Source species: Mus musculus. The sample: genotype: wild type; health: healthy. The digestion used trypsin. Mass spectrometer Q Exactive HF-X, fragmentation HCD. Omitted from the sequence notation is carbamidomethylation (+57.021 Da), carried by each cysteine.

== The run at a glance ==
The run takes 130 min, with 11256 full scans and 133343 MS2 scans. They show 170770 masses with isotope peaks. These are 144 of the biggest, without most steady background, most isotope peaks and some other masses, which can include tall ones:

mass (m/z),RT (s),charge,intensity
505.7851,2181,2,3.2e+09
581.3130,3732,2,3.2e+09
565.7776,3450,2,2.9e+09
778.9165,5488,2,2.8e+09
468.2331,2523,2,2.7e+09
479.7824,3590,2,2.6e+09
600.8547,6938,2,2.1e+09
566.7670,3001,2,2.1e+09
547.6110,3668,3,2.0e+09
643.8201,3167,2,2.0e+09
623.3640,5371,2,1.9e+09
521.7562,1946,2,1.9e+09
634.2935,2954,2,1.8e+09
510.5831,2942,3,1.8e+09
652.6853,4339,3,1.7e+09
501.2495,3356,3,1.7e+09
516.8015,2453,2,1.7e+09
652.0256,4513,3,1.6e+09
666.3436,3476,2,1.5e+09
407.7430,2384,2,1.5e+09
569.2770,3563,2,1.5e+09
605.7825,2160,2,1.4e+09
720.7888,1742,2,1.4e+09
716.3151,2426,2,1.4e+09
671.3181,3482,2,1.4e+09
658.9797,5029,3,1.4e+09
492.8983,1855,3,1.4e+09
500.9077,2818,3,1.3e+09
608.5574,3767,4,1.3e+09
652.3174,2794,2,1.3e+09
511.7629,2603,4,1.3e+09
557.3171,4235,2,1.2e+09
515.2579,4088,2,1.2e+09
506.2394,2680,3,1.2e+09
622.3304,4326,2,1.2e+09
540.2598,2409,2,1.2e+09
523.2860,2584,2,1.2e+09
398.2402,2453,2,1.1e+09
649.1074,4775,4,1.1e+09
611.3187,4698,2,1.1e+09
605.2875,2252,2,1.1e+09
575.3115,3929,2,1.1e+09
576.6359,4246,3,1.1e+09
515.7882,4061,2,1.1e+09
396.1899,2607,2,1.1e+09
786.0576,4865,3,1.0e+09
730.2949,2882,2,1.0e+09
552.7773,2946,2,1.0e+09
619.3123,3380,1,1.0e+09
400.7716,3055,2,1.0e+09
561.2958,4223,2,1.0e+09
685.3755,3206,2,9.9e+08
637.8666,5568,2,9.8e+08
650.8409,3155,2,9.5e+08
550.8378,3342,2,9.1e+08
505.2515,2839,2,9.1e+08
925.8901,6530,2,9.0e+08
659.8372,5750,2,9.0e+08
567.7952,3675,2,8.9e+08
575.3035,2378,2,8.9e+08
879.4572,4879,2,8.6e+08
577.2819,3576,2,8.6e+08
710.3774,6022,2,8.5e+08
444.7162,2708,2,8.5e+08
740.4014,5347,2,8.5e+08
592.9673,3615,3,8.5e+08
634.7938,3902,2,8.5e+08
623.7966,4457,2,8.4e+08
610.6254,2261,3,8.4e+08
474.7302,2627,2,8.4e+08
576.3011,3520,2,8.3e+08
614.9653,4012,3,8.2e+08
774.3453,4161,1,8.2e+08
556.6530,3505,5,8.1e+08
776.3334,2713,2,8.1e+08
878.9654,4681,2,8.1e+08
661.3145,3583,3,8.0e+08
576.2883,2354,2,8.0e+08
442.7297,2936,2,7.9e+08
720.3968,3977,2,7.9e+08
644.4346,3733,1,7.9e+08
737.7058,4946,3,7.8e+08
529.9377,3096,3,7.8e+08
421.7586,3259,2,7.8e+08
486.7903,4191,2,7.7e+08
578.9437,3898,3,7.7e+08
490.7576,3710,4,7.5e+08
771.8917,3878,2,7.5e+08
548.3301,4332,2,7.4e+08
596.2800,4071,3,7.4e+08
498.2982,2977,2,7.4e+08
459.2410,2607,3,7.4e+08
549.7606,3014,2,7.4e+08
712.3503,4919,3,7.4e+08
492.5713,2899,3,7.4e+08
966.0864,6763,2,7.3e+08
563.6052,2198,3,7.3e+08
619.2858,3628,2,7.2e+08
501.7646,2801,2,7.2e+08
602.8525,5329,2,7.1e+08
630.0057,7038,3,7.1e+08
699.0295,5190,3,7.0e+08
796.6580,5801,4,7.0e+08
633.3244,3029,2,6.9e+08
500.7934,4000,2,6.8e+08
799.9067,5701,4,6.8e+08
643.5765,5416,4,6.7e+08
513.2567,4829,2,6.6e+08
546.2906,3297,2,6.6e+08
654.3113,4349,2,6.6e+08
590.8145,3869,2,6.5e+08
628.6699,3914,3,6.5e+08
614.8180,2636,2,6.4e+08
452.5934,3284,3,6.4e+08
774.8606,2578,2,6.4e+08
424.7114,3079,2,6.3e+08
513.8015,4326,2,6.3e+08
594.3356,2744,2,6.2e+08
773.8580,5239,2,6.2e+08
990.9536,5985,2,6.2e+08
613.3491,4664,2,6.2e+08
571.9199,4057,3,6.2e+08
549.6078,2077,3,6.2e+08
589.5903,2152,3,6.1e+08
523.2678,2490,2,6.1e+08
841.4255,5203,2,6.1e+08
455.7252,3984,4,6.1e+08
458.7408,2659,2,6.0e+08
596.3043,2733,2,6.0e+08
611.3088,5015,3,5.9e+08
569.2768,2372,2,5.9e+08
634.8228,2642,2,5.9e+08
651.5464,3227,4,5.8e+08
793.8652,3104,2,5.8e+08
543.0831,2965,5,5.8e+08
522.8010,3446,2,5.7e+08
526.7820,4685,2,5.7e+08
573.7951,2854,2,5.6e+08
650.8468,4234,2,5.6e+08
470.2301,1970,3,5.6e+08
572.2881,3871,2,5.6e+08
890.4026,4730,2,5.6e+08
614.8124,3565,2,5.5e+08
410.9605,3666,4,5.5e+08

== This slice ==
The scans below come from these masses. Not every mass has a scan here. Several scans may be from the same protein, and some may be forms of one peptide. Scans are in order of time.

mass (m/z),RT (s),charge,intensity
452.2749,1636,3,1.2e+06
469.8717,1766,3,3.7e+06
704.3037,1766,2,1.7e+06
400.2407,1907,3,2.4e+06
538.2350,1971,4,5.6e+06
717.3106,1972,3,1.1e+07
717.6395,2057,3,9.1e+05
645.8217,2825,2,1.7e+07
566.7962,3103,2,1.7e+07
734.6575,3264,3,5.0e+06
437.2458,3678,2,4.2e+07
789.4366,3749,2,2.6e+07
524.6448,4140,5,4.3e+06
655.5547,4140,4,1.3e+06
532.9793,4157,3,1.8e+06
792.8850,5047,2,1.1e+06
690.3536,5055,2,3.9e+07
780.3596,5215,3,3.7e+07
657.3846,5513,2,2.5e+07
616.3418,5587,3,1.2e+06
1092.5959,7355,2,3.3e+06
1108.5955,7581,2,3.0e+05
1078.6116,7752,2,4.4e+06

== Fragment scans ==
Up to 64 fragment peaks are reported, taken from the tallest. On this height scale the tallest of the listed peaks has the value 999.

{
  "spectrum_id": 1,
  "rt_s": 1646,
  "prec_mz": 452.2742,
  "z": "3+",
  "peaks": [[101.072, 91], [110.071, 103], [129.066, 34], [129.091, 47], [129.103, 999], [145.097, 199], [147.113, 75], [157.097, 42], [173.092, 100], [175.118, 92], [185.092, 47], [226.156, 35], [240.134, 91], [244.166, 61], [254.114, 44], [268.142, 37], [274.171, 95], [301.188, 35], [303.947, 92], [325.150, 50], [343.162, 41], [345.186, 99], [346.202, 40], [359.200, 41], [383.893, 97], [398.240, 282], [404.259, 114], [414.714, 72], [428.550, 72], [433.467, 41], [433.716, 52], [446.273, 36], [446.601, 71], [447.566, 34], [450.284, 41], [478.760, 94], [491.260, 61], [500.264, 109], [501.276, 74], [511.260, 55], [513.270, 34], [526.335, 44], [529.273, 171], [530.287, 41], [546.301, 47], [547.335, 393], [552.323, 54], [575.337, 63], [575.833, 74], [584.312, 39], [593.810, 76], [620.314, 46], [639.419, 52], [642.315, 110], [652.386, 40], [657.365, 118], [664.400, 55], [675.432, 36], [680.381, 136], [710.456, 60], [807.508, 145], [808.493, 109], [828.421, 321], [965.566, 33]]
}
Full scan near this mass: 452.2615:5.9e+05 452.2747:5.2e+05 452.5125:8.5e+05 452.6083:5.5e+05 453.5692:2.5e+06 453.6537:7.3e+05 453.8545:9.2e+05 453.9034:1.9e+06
Possible peptides:
#1 QRLPGQKPFKR, probability 0.99
Source protein: Pyridoxal-dependent decarboxylase domain-containing protein 1 (Pdxdc1, Q99K01)
Interpreted peaks:
175.118: y1
450.284: y3
547.335: y4
274.171: y4^2+
675.432: y5
552.323: b5
680.381: b6
808.493: b7
268.142: b2-NH3
101.072: a1
652.386: a6
446.273: parent-H2O^3+
446.601: parent-NH3^3+

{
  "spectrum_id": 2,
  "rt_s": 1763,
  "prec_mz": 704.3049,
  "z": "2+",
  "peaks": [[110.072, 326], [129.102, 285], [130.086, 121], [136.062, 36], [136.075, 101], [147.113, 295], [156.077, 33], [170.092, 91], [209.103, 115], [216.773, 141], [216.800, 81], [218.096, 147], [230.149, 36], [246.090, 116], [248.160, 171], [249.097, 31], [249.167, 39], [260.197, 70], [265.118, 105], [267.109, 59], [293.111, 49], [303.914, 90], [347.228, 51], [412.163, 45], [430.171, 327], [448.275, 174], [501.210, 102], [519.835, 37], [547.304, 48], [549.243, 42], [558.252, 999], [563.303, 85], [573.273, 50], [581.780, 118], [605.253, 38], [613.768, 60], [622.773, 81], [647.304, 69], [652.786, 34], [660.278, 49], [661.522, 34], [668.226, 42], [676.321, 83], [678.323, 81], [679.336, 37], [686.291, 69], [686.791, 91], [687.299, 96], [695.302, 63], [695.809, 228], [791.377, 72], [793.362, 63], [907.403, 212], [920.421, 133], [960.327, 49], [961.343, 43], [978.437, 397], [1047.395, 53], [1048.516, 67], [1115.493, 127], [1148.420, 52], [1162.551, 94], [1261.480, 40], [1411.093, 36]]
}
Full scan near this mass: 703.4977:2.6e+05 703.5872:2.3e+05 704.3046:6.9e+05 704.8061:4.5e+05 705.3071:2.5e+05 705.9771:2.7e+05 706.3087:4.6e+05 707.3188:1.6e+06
Possible peptides:
#1 YEHANDDDTSLK, probability 0.99
Source protein: Pyridoxal-dependent decarboxylase domain-containing protein 1 (Pdxdc1, Q99K01)
Interpreted peaks:
147.113: y1
260.197: y2
347.228: y3
448.275: y4
563.303: y5
678.323: y6
793.362: y7
907.403: y8
978.437: y9
1115.493: y10
558.252: y10^2+
622.773: y11^2+
293.111: b2
430.171: b3
501.210: b4
960.327: b8
1148.420: b10
1261.480: b11
129.102: y1-H2O
130.086: y1-NH3
549.243: y10-H2O^2+
613.768: y11-H2O^2+
412.163: b3-H2O
265.118: a2
695.302: parent-H2O^2+
209.103: int HA
249.097: int EH-H2O
267.109: int EH
110.072: imm. H
136.075: imm. Y
Further peaks fit a co-eluting peptide: NMNKEDEGEITK, charge 2, m/z 704.33; its peaks: b2 246.090, y2 248.160, y5 547.304, y7 791.377, y8 920.421, y9 1048.516, y10 1162.551

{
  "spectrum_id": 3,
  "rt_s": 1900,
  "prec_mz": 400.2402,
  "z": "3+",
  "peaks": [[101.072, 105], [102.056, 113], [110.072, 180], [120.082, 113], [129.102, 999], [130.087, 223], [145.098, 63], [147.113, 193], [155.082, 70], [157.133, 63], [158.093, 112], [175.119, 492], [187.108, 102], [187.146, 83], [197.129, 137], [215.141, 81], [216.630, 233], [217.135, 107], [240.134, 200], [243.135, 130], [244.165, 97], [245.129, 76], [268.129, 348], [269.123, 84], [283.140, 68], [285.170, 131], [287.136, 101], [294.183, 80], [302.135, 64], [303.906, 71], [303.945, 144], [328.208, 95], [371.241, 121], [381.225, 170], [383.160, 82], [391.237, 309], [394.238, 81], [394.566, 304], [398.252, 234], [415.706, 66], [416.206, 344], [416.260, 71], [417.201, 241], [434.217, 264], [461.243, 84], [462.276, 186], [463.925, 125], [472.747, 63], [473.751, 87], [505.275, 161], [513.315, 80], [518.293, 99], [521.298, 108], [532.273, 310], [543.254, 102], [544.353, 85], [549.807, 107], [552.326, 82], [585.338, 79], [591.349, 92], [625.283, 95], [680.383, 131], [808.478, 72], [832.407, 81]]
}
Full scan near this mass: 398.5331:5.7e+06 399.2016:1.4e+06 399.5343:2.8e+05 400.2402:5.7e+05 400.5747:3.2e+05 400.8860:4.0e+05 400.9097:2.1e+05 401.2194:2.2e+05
Against scan 1, this peptide measures about 156.10 Da lighter. The peaks in common include that scan's b5, b6 and b7. Shifted by that mass: that scan's y3 to 294.183 (y2 here), y4 to 391.237 (y3 here).
Possible peptides:
#1 QRLPGQKPFK, probability 0.99
Source protein: Pyridoxal-dependent decarboxylase domain-containing protein 1 (Pdxdc1, Q99K01)
Interpreted peaks:
147.113: y1
294.183: y2
391.237: y3
285.170: b2
398.252: b3
552.326: b5
680.383: b6
808.478: b7
129.102: y1-H2O
130.087: y1-NH3
381.225: b3-NH3
518.293: b9-NH3^2+
101.072: a1
394.238: parent-H2O^3+
394.566: parent-NH3^3+
283.140: int PGQ
120.082: imm. F

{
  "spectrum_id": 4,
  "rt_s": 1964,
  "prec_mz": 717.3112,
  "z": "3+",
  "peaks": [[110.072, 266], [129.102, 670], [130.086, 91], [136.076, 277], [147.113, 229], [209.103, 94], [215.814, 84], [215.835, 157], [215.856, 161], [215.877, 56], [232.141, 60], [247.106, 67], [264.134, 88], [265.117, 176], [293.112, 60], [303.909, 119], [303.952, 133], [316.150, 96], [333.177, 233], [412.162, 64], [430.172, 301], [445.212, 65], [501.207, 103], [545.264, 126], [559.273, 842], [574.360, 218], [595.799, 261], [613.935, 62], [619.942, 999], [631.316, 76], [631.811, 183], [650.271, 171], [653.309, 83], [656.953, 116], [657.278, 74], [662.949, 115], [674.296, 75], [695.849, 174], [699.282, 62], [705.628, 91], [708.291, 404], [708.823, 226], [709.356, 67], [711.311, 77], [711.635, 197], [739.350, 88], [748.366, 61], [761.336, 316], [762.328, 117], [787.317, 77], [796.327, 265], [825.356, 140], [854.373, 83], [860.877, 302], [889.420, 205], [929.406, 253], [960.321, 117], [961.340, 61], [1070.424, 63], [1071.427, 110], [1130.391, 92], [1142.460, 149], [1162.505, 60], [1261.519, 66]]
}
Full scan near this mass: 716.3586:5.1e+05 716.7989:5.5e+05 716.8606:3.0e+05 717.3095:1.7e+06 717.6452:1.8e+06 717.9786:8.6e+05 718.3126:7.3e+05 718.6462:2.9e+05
Against scan 2, the neutral mass is about 742.32 Da heavier. The peaks in common include scan 2's b2, b3, b4, b8 and y1. Moved by the same mass, divided by the ion's charge: scan 2's y10^2+ to 929.406 (y17^2+ here).
Possible peptides:
#1 YEHANDDDTSLKSDPEGEK, probability 0.99
Source protein: Pyridoxal-dependent decarboxylase domain-containing protein 1 (Pdxdc1, Q99K01)
Interpreted peaks:
147.113: y1
333.177: y3
559.273: y5
674.296: y6
761.336: y7
889.420: y8
445.212: y8^2+
545.264: y10^2+
595.799: y11^2+
653.309: y12^2+
825.356: y15^2+
860.877: y16^2+
929.406: y17^2+
619.942: y17^3+
662.949: y18^3+
293.112: b2
430.172: b3
501.207: b4
960.321: b8
796.327: b14^2+
129.102: y1-H2O
130.086: y1-NH3
316.150: y3-NH3
657.278: y6-NH3
412.162: b3-H2O
1130.391: b10-H2O
787.317: b14-H2O^2+
265.117: a2
711.311: parent-H2O^3+
711.635: parent-NH3^3+
209.103: int HA
110.072: imm. H
136.076: imm. Y

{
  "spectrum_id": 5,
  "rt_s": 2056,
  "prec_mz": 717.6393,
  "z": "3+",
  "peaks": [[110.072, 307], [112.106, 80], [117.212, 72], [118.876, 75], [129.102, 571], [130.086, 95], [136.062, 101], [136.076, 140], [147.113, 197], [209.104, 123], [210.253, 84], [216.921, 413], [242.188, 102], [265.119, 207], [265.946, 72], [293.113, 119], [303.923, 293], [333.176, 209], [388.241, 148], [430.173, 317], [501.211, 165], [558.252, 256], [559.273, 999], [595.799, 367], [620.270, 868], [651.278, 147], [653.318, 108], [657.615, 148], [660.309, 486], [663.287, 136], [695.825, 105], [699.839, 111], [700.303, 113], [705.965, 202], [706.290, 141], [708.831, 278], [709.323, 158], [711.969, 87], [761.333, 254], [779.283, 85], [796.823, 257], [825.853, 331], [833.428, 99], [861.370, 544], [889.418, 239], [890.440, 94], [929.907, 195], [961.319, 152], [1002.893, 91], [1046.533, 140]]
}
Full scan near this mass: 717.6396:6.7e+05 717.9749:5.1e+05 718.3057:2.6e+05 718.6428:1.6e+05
Relative to scan 4, this peptide measures about 0.98 Da heavier. The peaks in common include that scan's b4, y1, y3, y5, y7, y8, y11^2+ and y12^2+. Shifted by that mass, divided by the ion's charge: scan 4's b8 to 961.319, b14^2+ to 796.823, y15^2+ to 825.853, y16^2+ to 861.370, y17^2+ to 929.907.
Possible peptides:
#1 YEHAN(deam)DDDTSLKSDPEGEK, probability 0.90
Source protein: Pyridoxal-dependent decarboxylase domain-containing protein 1 (Pdxdc1, Q99K01)
Interpreted peaks:
147.113: y1
333.176: y3
559.273: y5
761.333: y7
889.418: y8
595.799: y11^2+
653.318: y12^2+
825.853: y15^2+
861.370: y16^2+
929.907: y17^2+
620.270: y17^3+
663.287: y18^3+
293.113: b2
430.173: b3
501.211: b4
961.319: b8
796.823: b14^2+
1002.893: b18^2+
129.102: y1-H2O
130.086: y1-NH3
265.119: a2
711.969: parent-NH3^3+
209.104: int HA
242.188: int LK
110.072: imm. H
136.076: imm. Y

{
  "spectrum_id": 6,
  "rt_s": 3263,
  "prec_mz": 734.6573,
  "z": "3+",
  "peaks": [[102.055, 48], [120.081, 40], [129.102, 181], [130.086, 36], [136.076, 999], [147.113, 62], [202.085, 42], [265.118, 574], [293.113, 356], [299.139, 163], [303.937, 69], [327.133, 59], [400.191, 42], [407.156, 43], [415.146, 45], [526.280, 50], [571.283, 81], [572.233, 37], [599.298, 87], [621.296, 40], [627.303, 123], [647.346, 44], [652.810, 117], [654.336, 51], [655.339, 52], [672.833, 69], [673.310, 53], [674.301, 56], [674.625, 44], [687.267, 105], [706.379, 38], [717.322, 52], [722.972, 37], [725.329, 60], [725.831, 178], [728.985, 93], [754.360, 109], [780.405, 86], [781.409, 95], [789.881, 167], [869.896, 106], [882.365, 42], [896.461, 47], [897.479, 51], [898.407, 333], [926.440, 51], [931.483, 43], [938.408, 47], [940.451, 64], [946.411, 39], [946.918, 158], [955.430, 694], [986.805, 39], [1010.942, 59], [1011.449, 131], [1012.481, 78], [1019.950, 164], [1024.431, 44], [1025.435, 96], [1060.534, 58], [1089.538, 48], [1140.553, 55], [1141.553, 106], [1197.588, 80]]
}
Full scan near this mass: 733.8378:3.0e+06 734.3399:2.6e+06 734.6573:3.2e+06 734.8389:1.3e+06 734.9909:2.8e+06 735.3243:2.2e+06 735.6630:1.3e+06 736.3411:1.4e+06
Possible peptides:
#1 YENGCAYFHEEEREGLAK, probability 0.99
Source protein: Pyridoxal-dependent decarboxylase domain-containing protein 1 (Pdxdc1, Q99K01)
Interpreted peaks:
147.113: y1
931.483: y8
1060.534: y9
1197.588: y10
599.298: y10^2+
672.833: y11^2+
754.360: y12^2+
789.881: y13^2+
869.896: y14^2+
898.407: y15^2+
955.430: y16^2+
1019.950: y17^2+
293.113: b2
407.156: b3
129.102: y1-H2O
130.086: y1-NH3
946.918: y16-NH3^2+
1010.942: y17-H2O^2+
265.118: a2
728.985: parent-NH3^3+
102.055: imm. E
120.081: imm. F
136.076: imm. Y
1011.449: y17-H2O^2+ iso1

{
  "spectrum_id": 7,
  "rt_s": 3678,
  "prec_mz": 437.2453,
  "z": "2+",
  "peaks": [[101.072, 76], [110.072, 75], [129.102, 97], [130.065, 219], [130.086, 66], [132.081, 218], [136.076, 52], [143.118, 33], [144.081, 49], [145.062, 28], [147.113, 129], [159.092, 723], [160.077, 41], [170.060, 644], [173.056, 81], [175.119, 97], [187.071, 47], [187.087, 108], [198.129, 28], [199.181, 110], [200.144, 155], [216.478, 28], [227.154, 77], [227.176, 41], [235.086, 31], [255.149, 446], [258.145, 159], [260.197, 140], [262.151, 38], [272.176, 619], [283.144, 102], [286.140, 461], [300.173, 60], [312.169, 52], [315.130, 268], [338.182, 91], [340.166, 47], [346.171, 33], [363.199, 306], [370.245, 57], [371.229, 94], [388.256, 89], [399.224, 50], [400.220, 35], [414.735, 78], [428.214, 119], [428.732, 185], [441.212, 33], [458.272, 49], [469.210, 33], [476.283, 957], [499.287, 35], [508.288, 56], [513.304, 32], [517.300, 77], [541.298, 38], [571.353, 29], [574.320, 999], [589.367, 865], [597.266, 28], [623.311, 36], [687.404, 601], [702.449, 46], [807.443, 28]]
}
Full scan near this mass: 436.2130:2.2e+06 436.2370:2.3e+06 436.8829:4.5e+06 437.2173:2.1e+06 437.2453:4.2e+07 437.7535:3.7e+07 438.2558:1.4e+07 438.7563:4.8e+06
Possible peptides:
#1 WLGEQLK, probability 0.99
Source protein: Pyridoxal-dependent decarboxylase domain-containing protein 1 (Pdxdc1, Q99K01)
Interpreted peaks:
147.113: y1
260.197: y2
388.256: y3
517.300: y4
574.320: y5
687.404: y6
300.173: b2
129.102: y1-H2O
130.086: y1-NH3
370.245: y3-H2O
371.229: y3-NH3
499.287: y4-H2O
597.266: b5-NH3
272.176: a2
428.732: parent-NH3^2+
315.130: int GEQ
428.214: int LGEQ
101.072: imm. Q
159.092: imm. W

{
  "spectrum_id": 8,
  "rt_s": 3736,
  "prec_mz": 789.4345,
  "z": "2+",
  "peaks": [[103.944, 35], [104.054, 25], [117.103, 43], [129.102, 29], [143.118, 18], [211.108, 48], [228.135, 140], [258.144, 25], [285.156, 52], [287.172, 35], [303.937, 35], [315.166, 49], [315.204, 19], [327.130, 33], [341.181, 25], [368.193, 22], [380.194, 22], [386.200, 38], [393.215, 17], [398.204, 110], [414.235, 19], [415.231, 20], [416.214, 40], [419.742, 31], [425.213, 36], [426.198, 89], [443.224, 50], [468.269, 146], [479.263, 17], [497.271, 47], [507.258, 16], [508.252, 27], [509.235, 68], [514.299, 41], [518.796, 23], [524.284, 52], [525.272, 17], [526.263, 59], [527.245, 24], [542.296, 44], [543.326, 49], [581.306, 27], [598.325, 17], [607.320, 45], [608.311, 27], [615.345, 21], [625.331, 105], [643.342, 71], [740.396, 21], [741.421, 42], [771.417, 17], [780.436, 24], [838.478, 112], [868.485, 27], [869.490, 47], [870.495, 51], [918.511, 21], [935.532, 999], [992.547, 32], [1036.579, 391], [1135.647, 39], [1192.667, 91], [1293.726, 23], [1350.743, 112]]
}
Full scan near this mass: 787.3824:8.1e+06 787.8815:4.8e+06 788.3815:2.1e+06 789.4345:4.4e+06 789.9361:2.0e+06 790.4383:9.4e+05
Possible peptides:
#1 VQGTGVTPPPTPLGTR, probability 0.99
Source protein: Pyridoxal-dependent decarboxylase domain-containing protein 1 (Pdxdc1, Q99K01)
Interpreted peaks:
543.326: y5
741.421: y7
838.478: y8
419.742: y8^2+
935.532: y9
468.269: y9^2+
1036.579: y10
518.796: y10^2+
1135.647: y11
1192.667: y12
1293.726: y13
1350.743: y14
228.135: b2
285.156: b3
386.200: b4
443.224: b5
542.296: b6
643.342: b7
740.396: b8
918.511: y9-NH3
211.108: b2-NH3
368.193: b4-H2O
425.213: b5-H2O
426.198: b5-NH3
524.284: b6-H2O
525.272: b6-NH3
625.331: b7-H2O
415.231: a5
514.299: a6
615.345: a7
780.436: parent-H2O^2+
258.144: int TGV
315.166: int GTGV
393.215: int TPPP

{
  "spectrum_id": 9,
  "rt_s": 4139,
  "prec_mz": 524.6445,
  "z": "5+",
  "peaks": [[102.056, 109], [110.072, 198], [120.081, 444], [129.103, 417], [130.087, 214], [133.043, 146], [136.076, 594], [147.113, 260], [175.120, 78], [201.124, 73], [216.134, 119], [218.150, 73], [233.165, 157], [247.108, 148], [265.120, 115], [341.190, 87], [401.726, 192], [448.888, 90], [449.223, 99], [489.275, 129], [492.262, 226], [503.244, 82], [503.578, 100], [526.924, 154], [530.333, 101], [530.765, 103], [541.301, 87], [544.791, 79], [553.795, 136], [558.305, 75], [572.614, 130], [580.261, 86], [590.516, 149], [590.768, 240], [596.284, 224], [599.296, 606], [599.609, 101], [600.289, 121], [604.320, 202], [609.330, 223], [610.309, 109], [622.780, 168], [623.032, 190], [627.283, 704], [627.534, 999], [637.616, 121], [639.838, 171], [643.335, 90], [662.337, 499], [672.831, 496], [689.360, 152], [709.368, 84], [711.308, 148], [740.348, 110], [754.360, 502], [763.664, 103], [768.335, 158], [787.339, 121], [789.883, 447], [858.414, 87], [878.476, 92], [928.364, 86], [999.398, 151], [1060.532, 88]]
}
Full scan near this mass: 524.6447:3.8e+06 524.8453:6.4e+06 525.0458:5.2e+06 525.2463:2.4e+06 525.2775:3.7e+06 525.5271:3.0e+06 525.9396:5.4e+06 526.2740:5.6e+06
Against scan 6, this peptide measures about 417.24 Da heavier. The peaks in common include that scan's y1, y9, y10^2+, y11^2+, y12^2+ and y13^2+.
Possible peptides:
#1 IFRYEN(deam)GCAYFHEEEREGLAK, probability 0.90
Source protein: Pyridoxal-dependent decarboxylase domain-containing protein 1 (Pdxdc1, Q99K01)
Interpreted peaks:
147.113: y1
218.150: y2
401.726: y7^2+
1060.532: y9
530.765: y9^2+
599.296: y10^2+
672.831: y11^2+
448.888: y11^3+
754.360: y12^2+
503.244: y12^3+
789.883: y13^2+
526.924: y13^3+
580.261: y14^3+
637.616: y16^3+
709.368: b5
763.664: b18^3+
129.103: y1-H2O
130.087: y1-NH3
201.124: y2-NH3
233.165: a2
596.284: int FRYE
102.056: imm. E
110.072: imm. H
120.081: imm. F
133.043: imm. C(cam)
136.076: imm. Y
449.223: y11^3+ iso1
503.578: y12^3+ iso1

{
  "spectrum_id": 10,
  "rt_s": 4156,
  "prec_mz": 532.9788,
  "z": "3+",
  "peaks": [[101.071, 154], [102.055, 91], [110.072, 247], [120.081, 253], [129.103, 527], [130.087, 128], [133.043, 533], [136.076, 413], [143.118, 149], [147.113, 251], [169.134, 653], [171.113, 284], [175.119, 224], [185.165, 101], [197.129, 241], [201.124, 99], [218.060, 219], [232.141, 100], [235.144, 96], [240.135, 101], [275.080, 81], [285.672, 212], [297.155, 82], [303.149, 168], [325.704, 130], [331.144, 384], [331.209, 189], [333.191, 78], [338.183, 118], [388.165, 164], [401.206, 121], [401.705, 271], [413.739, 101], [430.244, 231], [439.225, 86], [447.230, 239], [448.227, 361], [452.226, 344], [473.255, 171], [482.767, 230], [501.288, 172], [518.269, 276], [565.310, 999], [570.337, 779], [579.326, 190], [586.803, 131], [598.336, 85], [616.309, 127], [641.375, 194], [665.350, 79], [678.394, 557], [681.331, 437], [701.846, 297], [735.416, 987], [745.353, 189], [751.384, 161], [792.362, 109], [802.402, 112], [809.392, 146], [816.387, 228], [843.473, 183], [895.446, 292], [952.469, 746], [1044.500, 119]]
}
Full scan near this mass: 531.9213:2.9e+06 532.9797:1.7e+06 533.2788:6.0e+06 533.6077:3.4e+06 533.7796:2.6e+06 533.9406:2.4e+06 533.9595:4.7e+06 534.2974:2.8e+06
Possible peptides:
#1 FKAVPVSNIAPAAVGR, probability 0.90
Source protein: Pyridoxal-dependent decarboxylase domain-containing protein 1 (Pdxdc1, Q99K01)
Interpreted peaks:
175.119: y1
232.141: y2
331.209: y3
570.337: y6
285.672: y6^2+
641.375: y7
843.473: b8
120.081: imm. F

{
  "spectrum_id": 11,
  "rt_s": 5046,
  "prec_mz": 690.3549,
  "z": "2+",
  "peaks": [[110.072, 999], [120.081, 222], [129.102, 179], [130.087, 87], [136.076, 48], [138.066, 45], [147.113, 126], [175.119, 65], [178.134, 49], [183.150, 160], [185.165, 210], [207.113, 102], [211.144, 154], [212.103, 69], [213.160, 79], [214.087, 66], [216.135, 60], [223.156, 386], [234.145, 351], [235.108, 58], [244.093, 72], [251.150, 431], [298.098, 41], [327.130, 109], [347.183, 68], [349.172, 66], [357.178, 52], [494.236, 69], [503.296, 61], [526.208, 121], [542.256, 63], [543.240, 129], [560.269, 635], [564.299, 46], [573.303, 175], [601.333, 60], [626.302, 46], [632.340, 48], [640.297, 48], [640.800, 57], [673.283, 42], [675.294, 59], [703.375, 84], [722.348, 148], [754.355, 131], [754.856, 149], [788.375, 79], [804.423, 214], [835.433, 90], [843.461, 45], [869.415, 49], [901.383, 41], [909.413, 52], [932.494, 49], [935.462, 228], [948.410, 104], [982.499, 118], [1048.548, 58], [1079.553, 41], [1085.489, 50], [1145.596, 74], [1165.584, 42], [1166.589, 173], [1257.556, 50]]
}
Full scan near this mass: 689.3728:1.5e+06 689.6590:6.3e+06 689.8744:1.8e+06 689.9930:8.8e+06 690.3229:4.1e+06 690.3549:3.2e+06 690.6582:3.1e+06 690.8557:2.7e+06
Possible peptides:
#1 FSPLMTAEGLGTR, probability 0.99
Source protein: Pyridoxal-dependent decarboxylase domain-containing protein 1 (Pdxdc1, Q99K01)
Interpreted peaks:
175.119: y1
503.296: y5
632.340: y6
703.375: y7
804.423: y8
935.462: y9
1048.548: y10
1145.596: y11
573.303: y11^2+
235.108: b2
564.299: y11-H2O^2+
207.113: a2
120.081: imm. F
Further peaks fit a co-eluting peptide: HLNEIDLFHCIDPNDSK, charge 3, m/z 689.66; its peaks: y1 147.113, y2 234.145, b2 251.150, y3 349.172, b4 494.236, y5 560.269, y6 675.294, b6 722.348, y7 788.375, b7 835.433, y8 948.410, b8 982.499

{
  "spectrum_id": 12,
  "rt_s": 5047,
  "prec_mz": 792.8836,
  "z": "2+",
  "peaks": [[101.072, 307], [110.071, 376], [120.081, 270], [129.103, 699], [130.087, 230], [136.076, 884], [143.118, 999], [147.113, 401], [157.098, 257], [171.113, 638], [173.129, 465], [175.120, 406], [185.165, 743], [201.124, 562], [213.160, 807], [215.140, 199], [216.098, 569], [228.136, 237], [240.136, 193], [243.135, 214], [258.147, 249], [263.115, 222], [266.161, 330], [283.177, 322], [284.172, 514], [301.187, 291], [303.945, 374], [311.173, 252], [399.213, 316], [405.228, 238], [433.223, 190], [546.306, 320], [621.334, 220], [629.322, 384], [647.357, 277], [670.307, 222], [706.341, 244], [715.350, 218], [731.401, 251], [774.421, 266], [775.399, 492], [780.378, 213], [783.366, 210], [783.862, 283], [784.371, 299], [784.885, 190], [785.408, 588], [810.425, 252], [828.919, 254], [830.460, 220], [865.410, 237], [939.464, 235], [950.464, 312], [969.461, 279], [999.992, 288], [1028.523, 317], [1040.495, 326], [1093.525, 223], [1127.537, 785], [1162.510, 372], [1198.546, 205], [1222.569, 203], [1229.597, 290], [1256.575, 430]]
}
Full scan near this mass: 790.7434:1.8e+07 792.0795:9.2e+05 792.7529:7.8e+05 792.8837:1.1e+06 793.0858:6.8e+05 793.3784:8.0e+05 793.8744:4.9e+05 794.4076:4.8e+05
Possible peptides:
#1 AGSLESTEYTYVHK, probability 0.99
Source protein: Pyridoxal-dependent decarboxylase domain-containing protein 1 (Pdxdc1, Q99K01)
Interpreted peaks:
147.113: y1
284.172: y2
546.306: y4
647.357: y5
810.425: y6
939.464: y7
1040.495: y8
1127.537: y9
1256.575: y10
216.098: b3
129.103: y1-H2O
130.087: y1-NH3
266.161: y2-H2O
311.173: b4-H2O
101.072: a2
783.862: parent-H2O^2+
784.371: parent-NH3^2+
240.136: int GSL-H2O
258.147: int GSL
110.071: imm. H
136.076: imm. Y

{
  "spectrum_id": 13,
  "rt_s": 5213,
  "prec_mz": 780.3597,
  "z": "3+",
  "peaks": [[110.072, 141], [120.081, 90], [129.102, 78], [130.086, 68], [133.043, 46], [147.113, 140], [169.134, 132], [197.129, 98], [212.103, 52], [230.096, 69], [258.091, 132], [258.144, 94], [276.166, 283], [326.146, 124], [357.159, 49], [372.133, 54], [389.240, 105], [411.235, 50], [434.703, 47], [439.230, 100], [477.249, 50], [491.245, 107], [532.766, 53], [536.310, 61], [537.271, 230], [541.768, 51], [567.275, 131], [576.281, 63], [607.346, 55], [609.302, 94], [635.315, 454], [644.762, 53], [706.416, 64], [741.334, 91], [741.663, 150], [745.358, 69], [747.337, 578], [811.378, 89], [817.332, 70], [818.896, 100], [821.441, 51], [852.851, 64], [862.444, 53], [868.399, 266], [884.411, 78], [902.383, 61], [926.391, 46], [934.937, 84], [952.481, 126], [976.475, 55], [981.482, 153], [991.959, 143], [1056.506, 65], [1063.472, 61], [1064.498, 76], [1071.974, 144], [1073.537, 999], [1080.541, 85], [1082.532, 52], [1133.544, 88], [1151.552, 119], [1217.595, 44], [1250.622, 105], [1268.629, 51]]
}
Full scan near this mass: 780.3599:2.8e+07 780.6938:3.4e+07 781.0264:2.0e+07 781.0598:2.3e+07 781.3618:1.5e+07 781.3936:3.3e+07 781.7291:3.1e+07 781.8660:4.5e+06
Possible peptides:
#1 VPCNTMFGSQHQMDVAFLEK, probability 0.99
Source protein: Pyridoxal-dependent decarboxylase domain-containing protein 1 (Pdxdc1, Q99K01)
Interpreted peaks:
147.113: y1
389.240: y3
536.310: y4
607.346: y5
706.416: y6
821.441: y7
952.481: y8
1080.541: y9
1217.595: y10
609.302: y10^2+
745.358: y13^2+
818.896: y14^2+
884.411: y15^2+
934.937: y16^2+
991.959: y17^2+
1071.974: y18^2+
747.337: y19^3+
197.129: b2
357.159: b3
817.332: b14^2+
902.383: b16^2+
129.102: y1-H2O
130.086: y1-NH3
258.144: y2-H2O
169.134: a2
372.133: int PCN
110.072: imm. H
120.081: imm. F
133.043: imm. C(cam)
Further peaks fit a co-eluting peptide: VVHCSDLGLTSVPNNIPFDTR, charge 3, m/z 781.06; its peaks: y2 276.166, y5 635.315, b7 811.378, y7 862.444, b8 868.399, b9 981.482, y9 1073.537, b10 1082.532, b12 1268.629

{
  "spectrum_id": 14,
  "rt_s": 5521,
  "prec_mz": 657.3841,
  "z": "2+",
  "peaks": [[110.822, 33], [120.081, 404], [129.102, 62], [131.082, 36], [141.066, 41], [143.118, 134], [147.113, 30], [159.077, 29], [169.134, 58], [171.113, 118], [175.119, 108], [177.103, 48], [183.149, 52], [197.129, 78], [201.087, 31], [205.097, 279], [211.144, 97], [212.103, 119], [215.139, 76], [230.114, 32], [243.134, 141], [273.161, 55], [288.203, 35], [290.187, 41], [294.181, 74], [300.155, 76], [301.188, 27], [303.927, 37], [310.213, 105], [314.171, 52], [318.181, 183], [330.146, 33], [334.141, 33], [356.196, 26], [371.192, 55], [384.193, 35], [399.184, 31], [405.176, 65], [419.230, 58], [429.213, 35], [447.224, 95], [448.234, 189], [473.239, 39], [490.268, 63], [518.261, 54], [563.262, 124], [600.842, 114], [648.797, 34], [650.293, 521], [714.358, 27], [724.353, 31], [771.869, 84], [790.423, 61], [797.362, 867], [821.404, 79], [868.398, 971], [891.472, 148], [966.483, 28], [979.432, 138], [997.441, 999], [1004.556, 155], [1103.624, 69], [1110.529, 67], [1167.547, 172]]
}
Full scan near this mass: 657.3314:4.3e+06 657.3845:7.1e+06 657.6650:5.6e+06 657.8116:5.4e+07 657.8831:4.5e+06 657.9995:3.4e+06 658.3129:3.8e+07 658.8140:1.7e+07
Possible peptides:
#1 LPVLTCTLQLR, probability 0.90
Source protein: Pyridoxal-dependent decarboxylase domain-containing protein 1 (Pdxdc1, Q99K01)
Interpreted peaks:
175.119: y1
288.203: y2
790.423: y6
891.472: y7
1004.556: y8
1103.624: y9
600.842: y10^2+
211.144: b2
310.213: b3
183.149: a2
Further peaks fit a co-eluting peptide: FGIEAFSDCLR, charge 2, m/z 657.81; its peaks: b2 205.097, b3 318.181, b4 447.224, y3 448.234, b5 518.261, y4 563.262, y5 650.293, y6 797.362, y7 868.398, y8 997.441, y9 1110.529, y10 1167.547

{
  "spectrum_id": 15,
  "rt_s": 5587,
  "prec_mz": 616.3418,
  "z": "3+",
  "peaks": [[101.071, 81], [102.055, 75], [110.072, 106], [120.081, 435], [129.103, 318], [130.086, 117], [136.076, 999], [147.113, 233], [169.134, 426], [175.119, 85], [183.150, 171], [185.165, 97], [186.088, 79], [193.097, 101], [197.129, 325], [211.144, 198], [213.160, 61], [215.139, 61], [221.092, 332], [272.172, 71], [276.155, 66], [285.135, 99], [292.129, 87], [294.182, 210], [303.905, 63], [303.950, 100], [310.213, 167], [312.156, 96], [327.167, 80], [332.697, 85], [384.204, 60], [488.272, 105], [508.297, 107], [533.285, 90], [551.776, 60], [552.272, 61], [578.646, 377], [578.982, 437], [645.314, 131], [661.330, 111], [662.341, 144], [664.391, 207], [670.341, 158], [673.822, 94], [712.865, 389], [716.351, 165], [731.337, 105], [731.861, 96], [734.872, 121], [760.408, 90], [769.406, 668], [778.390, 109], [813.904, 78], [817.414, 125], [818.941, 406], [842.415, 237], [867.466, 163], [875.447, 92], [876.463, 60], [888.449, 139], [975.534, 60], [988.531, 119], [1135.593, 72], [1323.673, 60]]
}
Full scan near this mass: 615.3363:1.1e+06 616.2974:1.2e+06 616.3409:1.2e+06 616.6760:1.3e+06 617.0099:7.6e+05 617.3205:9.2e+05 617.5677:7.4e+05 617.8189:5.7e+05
Against scan 14, this peptide measures about 533.25 Da heavier. Shared peaks include scan 14's b2 and b3. Shifted by that mass, divided by the ion's charge: that scan's y6 to 1323.673 (y10 here), y10^2+ to 867.466 (y14^2+ here).
Possible peptides:
#1 LPVLTCTLQLREEFK, probability 0.99
Source protein: Pyridoxal-dependent decarboxylase domain-containing protein 1 (Pdxdc1, Q99K01)
Interpreted peaks:
147.113: y1
294.182: y2
552.272: y4
1323.673: y10
662.341: y10^2+
712.865: y11^2+
769.406: y12^2+
818.941: y13^2+
867.466: y14^2+
578.646: y14^3+
211.144: b2
310.213: b3
129.103: y1-H2O
130.086: y1-NH3
760.408: y12-H2O^2+
183.150: a2
101.071: imm. Q
102.055: imm. E
120.081: imm. F
578.982: y14^3+ iso1
Further peaks fit a co-eluting peptide: FHVNFAVGQDDGADVAFHFNPR, charge 4, m/z 615.79; its peaks: y1 175.119, y2 272.172, b2 285.135, b3 384.204, y4 533.285, b5 645.314, y5 670.341, b6 716.351, y6 817.414, y7 888.449

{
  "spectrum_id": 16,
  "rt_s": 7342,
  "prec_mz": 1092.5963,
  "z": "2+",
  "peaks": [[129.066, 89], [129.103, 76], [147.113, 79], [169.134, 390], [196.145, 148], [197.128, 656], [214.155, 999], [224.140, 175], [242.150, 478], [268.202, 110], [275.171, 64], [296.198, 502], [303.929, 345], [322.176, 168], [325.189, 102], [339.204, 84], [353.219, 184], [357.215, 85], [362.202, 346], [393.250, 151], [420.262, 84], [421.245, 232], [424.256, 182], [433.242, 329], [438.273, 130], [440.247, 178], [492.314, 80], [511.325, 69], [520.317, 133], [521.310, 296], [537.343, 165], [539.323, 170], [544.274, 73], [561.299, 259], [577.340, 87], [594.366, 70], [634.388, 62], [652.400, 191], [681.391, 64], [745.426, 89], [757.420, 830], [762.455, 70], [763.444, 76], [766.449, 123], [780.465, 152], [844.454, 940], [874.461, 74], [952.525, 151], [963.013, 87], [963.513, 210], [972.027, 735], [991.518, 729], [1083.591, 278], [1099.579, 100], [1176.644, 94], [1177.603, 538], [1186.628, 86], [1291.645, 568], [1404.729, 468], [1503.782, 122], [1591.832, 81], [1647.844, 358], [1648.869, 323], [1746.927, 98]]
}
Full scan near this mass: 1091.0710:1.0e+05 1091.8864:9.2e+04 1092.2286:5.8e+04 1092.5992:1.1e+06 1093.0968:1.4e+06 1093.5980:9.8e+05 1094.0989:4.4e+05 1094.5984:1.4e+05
Possible peptides:
#1 QIPVVGSVLNWFSPVQASQK, probability 0.99
Source protein: Pyridoxal-dependent decarboxylase domain-containing protein 1 (Pdxdc1, Q99K01)
Interpreted peaks:
147.113: y1
275.171: y2
362.202: y3
433.242: y4
561.299: y5
757.420: y7
844.454: y8
991.518: y9
1177.603: y10
1291.645: y11
1404.729: y12
1503.782: y13
1647.844: y15
1746.927: y16
972.027: y18^2+
242.150: b2
339.204: b3
438.273: b4
537.343: b5
594.366: b6
681.391: b7
780.465: b8
129.103: y1-H2O
544.274: y5-NH3
963.013: y18-H2O^2+
963.513: y18-NH3^2+
224.140: b2-H2O
322.176: b3-NH3
420.262: b4-H2O
421.245: b4-NH3
520.317: b5-NH3
577.340: b6-NH3
762.455: b8-H2O
763.444: b8-NH3
1176.644: b11-NH3
214.155: a2
1083.591: parent-H2O^2+
169.134: int PV-CO
197.128: int PV
296.198: int PVV
325.189: int PVQ
353.219: int PVVG
357.215: int GSVL
539.323: int PVVGSV

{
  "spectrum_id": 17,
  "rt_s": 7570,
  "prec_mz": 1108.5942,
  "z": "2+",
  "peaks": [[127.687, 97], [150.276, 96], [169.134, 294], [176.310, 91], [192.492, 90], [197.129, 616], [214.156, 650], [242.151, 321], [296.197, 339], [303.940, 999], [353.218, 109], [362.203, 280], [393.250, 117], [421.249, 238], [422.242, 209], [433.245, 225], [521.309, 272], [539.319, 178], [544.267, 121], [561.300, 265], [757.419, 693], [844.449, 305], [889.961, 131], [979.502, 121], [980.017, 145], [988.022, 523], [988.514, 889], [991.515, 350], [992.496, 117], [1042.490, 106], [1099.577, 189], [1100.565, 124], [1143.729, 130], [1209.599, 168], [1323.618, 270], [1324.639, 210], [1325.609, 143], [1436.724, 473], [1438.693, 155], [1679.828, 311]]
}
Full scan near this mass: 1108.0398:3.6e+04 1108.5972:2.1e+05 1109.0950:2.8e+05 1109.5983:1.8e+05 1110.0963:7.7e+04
Against scan 16, the neutral mass is about 32.00 Da heavier. Recurring here: scan 16's b2, y3, y4, y5, y7, y8 and y9. Moved by the same mass, divided by the ion's charge: scan 16's y10 to 1209.599, y11 to 1323.618, y12 to 1436.724, y15 to 1679.828, y18^2+ to 988.022.
Possible peptides:
#1 QIPVVGSVLNW(diox)FSPVQASQK, probability 0.90
Source protein: Pyridoxal-dependent decarboxylase domain-containing protein 1 (Pdxdc1, Q99K01)
Interpreted peaks:
362.203: y3
433.245: y4
561.300: y5
757.419: y7
844.449: y8
991.515: y9
1209.599: y10
1323.618: y11
1436.724: y12
1679.828: y15
889.961: y16^2+
988.022: y18^2+
242.151: b2
544.267: y5-NH3
979.502: y18-NH3^2+
421.249: b4-NH3
214.156: a2
1099.577: parent-H2O^2+
169.134: int PV-CO
197.129: int PV
296.197: int PVV
353.218: int PVVG
539.319: int PVVGSV

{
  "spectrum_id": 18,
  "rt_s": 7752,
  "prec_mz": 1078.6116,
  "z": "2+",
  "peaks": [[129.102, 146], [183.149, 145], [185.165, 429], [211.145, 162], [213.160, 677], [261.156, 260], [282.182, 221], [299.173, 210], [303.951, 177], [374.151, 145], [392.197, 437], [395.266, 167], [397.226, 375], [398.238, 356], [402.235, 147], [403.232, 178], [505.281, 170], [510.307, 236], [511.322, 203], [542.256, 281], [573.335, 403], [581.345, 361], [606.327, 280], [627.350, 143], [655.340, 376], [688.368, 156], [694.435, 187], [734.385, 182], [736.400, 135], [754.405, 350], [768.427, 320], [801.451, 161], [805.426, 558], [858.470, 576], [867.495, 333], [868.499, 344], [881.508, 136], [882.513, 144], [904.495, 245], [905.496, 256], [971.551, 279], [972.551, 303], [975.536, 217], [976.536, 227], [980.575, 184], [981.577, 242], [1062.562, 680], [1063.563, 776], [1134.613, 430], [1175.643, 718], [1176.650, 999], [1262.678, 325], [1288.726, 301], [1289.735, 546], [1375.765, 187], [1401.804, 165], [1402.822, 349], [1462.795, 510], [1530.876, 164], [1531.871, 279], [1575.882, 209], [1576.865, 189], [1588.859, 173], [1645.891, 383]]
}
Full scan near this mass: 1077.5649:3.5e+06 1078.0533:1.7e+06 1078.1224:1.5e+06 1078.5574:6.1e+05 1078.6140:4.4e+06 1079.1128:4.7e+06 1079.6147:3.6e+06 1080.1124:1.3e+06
Possible peptides:
#1 ALPLWLSLQYLGLDGIVER, probability 0.99
Source protein: Pyridoxal-dependent decarboxylase domain-containing protein 1 (Pdxdc1, Q99K01)
Interpreted peaks:
403.232: y3
573.335: y5
688.368: y6
801.451: y7
858.470: y8
971.551: y9
1134.613: y10
1262.678: y11
1375.765: y12
1462.795: y13
1575.882: y14
282.182: b3
395.266: b4
581.345: b5
694.435: b6
397.226: int PLW
510.307: int LPLW
972.551: y9 iso1
Further peaks fit a co-eluting peptide: LVIGGAGGELIISAVAQTIMNK, charge 2, m/z 1078.11; its peaks: b2 213.160, y2 261.156, y3 392.197, y4 505.281, b6 511.322, y5 606.327, y6 734.385, y7 805.426, b10 867.495, y8 904.495, y9 975.536, b11 980.575, y10 1062.562, y11 1175.643, y12 1288.726

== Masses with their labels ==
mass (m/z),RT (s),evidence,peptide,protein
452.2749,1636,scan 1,QRLPGQKPFKR,Pdxdc1
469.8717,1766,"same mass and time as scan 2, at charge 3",YEHANDDDTSLK,Pdxdc1
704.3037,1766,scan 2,YEHANDDDTSLK,Pdxdc1
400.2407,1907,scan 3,QRLPGQKPFK,Pdxdc1
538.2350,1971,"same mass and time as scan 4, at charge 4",YEHANDDDTSLKSDPEGEK,Pdxdc1
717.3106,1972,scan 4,YEHANDDDTSLKSDPEGEK,Pdxdc1
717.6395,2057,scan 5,YEHAN(deam)DDDTSLKSDPEGEK,Pdxdc1
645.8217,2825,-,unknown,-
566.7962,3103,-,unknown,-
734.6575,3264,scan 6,YENGCAYFHEEEREGLAK,Pdxdc1
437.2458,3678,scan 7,WLGEQLK,Pdxdc1
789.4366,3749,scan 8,VQGTGVTPPPTPLGTR,Pdxdc1
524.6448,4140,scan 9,IFRYEN(deam)GCAYFHEEEREGLAK,Pdxdc1
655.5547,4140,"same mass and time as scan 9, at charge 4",IFRYEN(deam)GCAYFHEEEREGLAK,Pdxdc1
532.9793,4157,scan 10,FKAVPVSNIAPAAVGR,Pdxdc1
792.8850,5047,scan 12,AGSLESTEYTYVHK,Pdxdc1
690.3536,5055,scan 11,FSPLMTAEGLGTR,Pdxdc1
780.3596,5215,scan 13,VPCNTMFGSQHQMDVAFLEK,Pdxdc1
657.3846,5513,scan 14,LPVLTCTLQLR,Pdxdc1
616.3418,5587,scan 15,LPVLTCTLQLREEFK,Pdxdc1
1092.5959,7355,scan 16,QIPVVGSVLNWFSPVQASQK,Pdxdc1
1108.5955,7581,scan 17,QIPVVGSVLNW(diox)FSPVQASQK,Pdxdc1
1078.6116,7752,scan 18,ALPLWLSLQYLGLDGIVER,Pdxdc1

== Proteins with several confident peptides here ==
- Scans 1, 2, 3, 4, 5, 6, 7, 8, 9, 10, 11, 12, 13, 14, 15, 16, 17 and 18: 16 peptides of Pyridoxal-dependent decarboxylase domain-containing protein 1 (Pdxdc1, Q99K01). These scans cover residues 128-148, 204-223, 338-356, 405-420, 431-437, 459-471, 486-500, 525-543, 640-659, 667-696 and 699-709 of its 787 residues.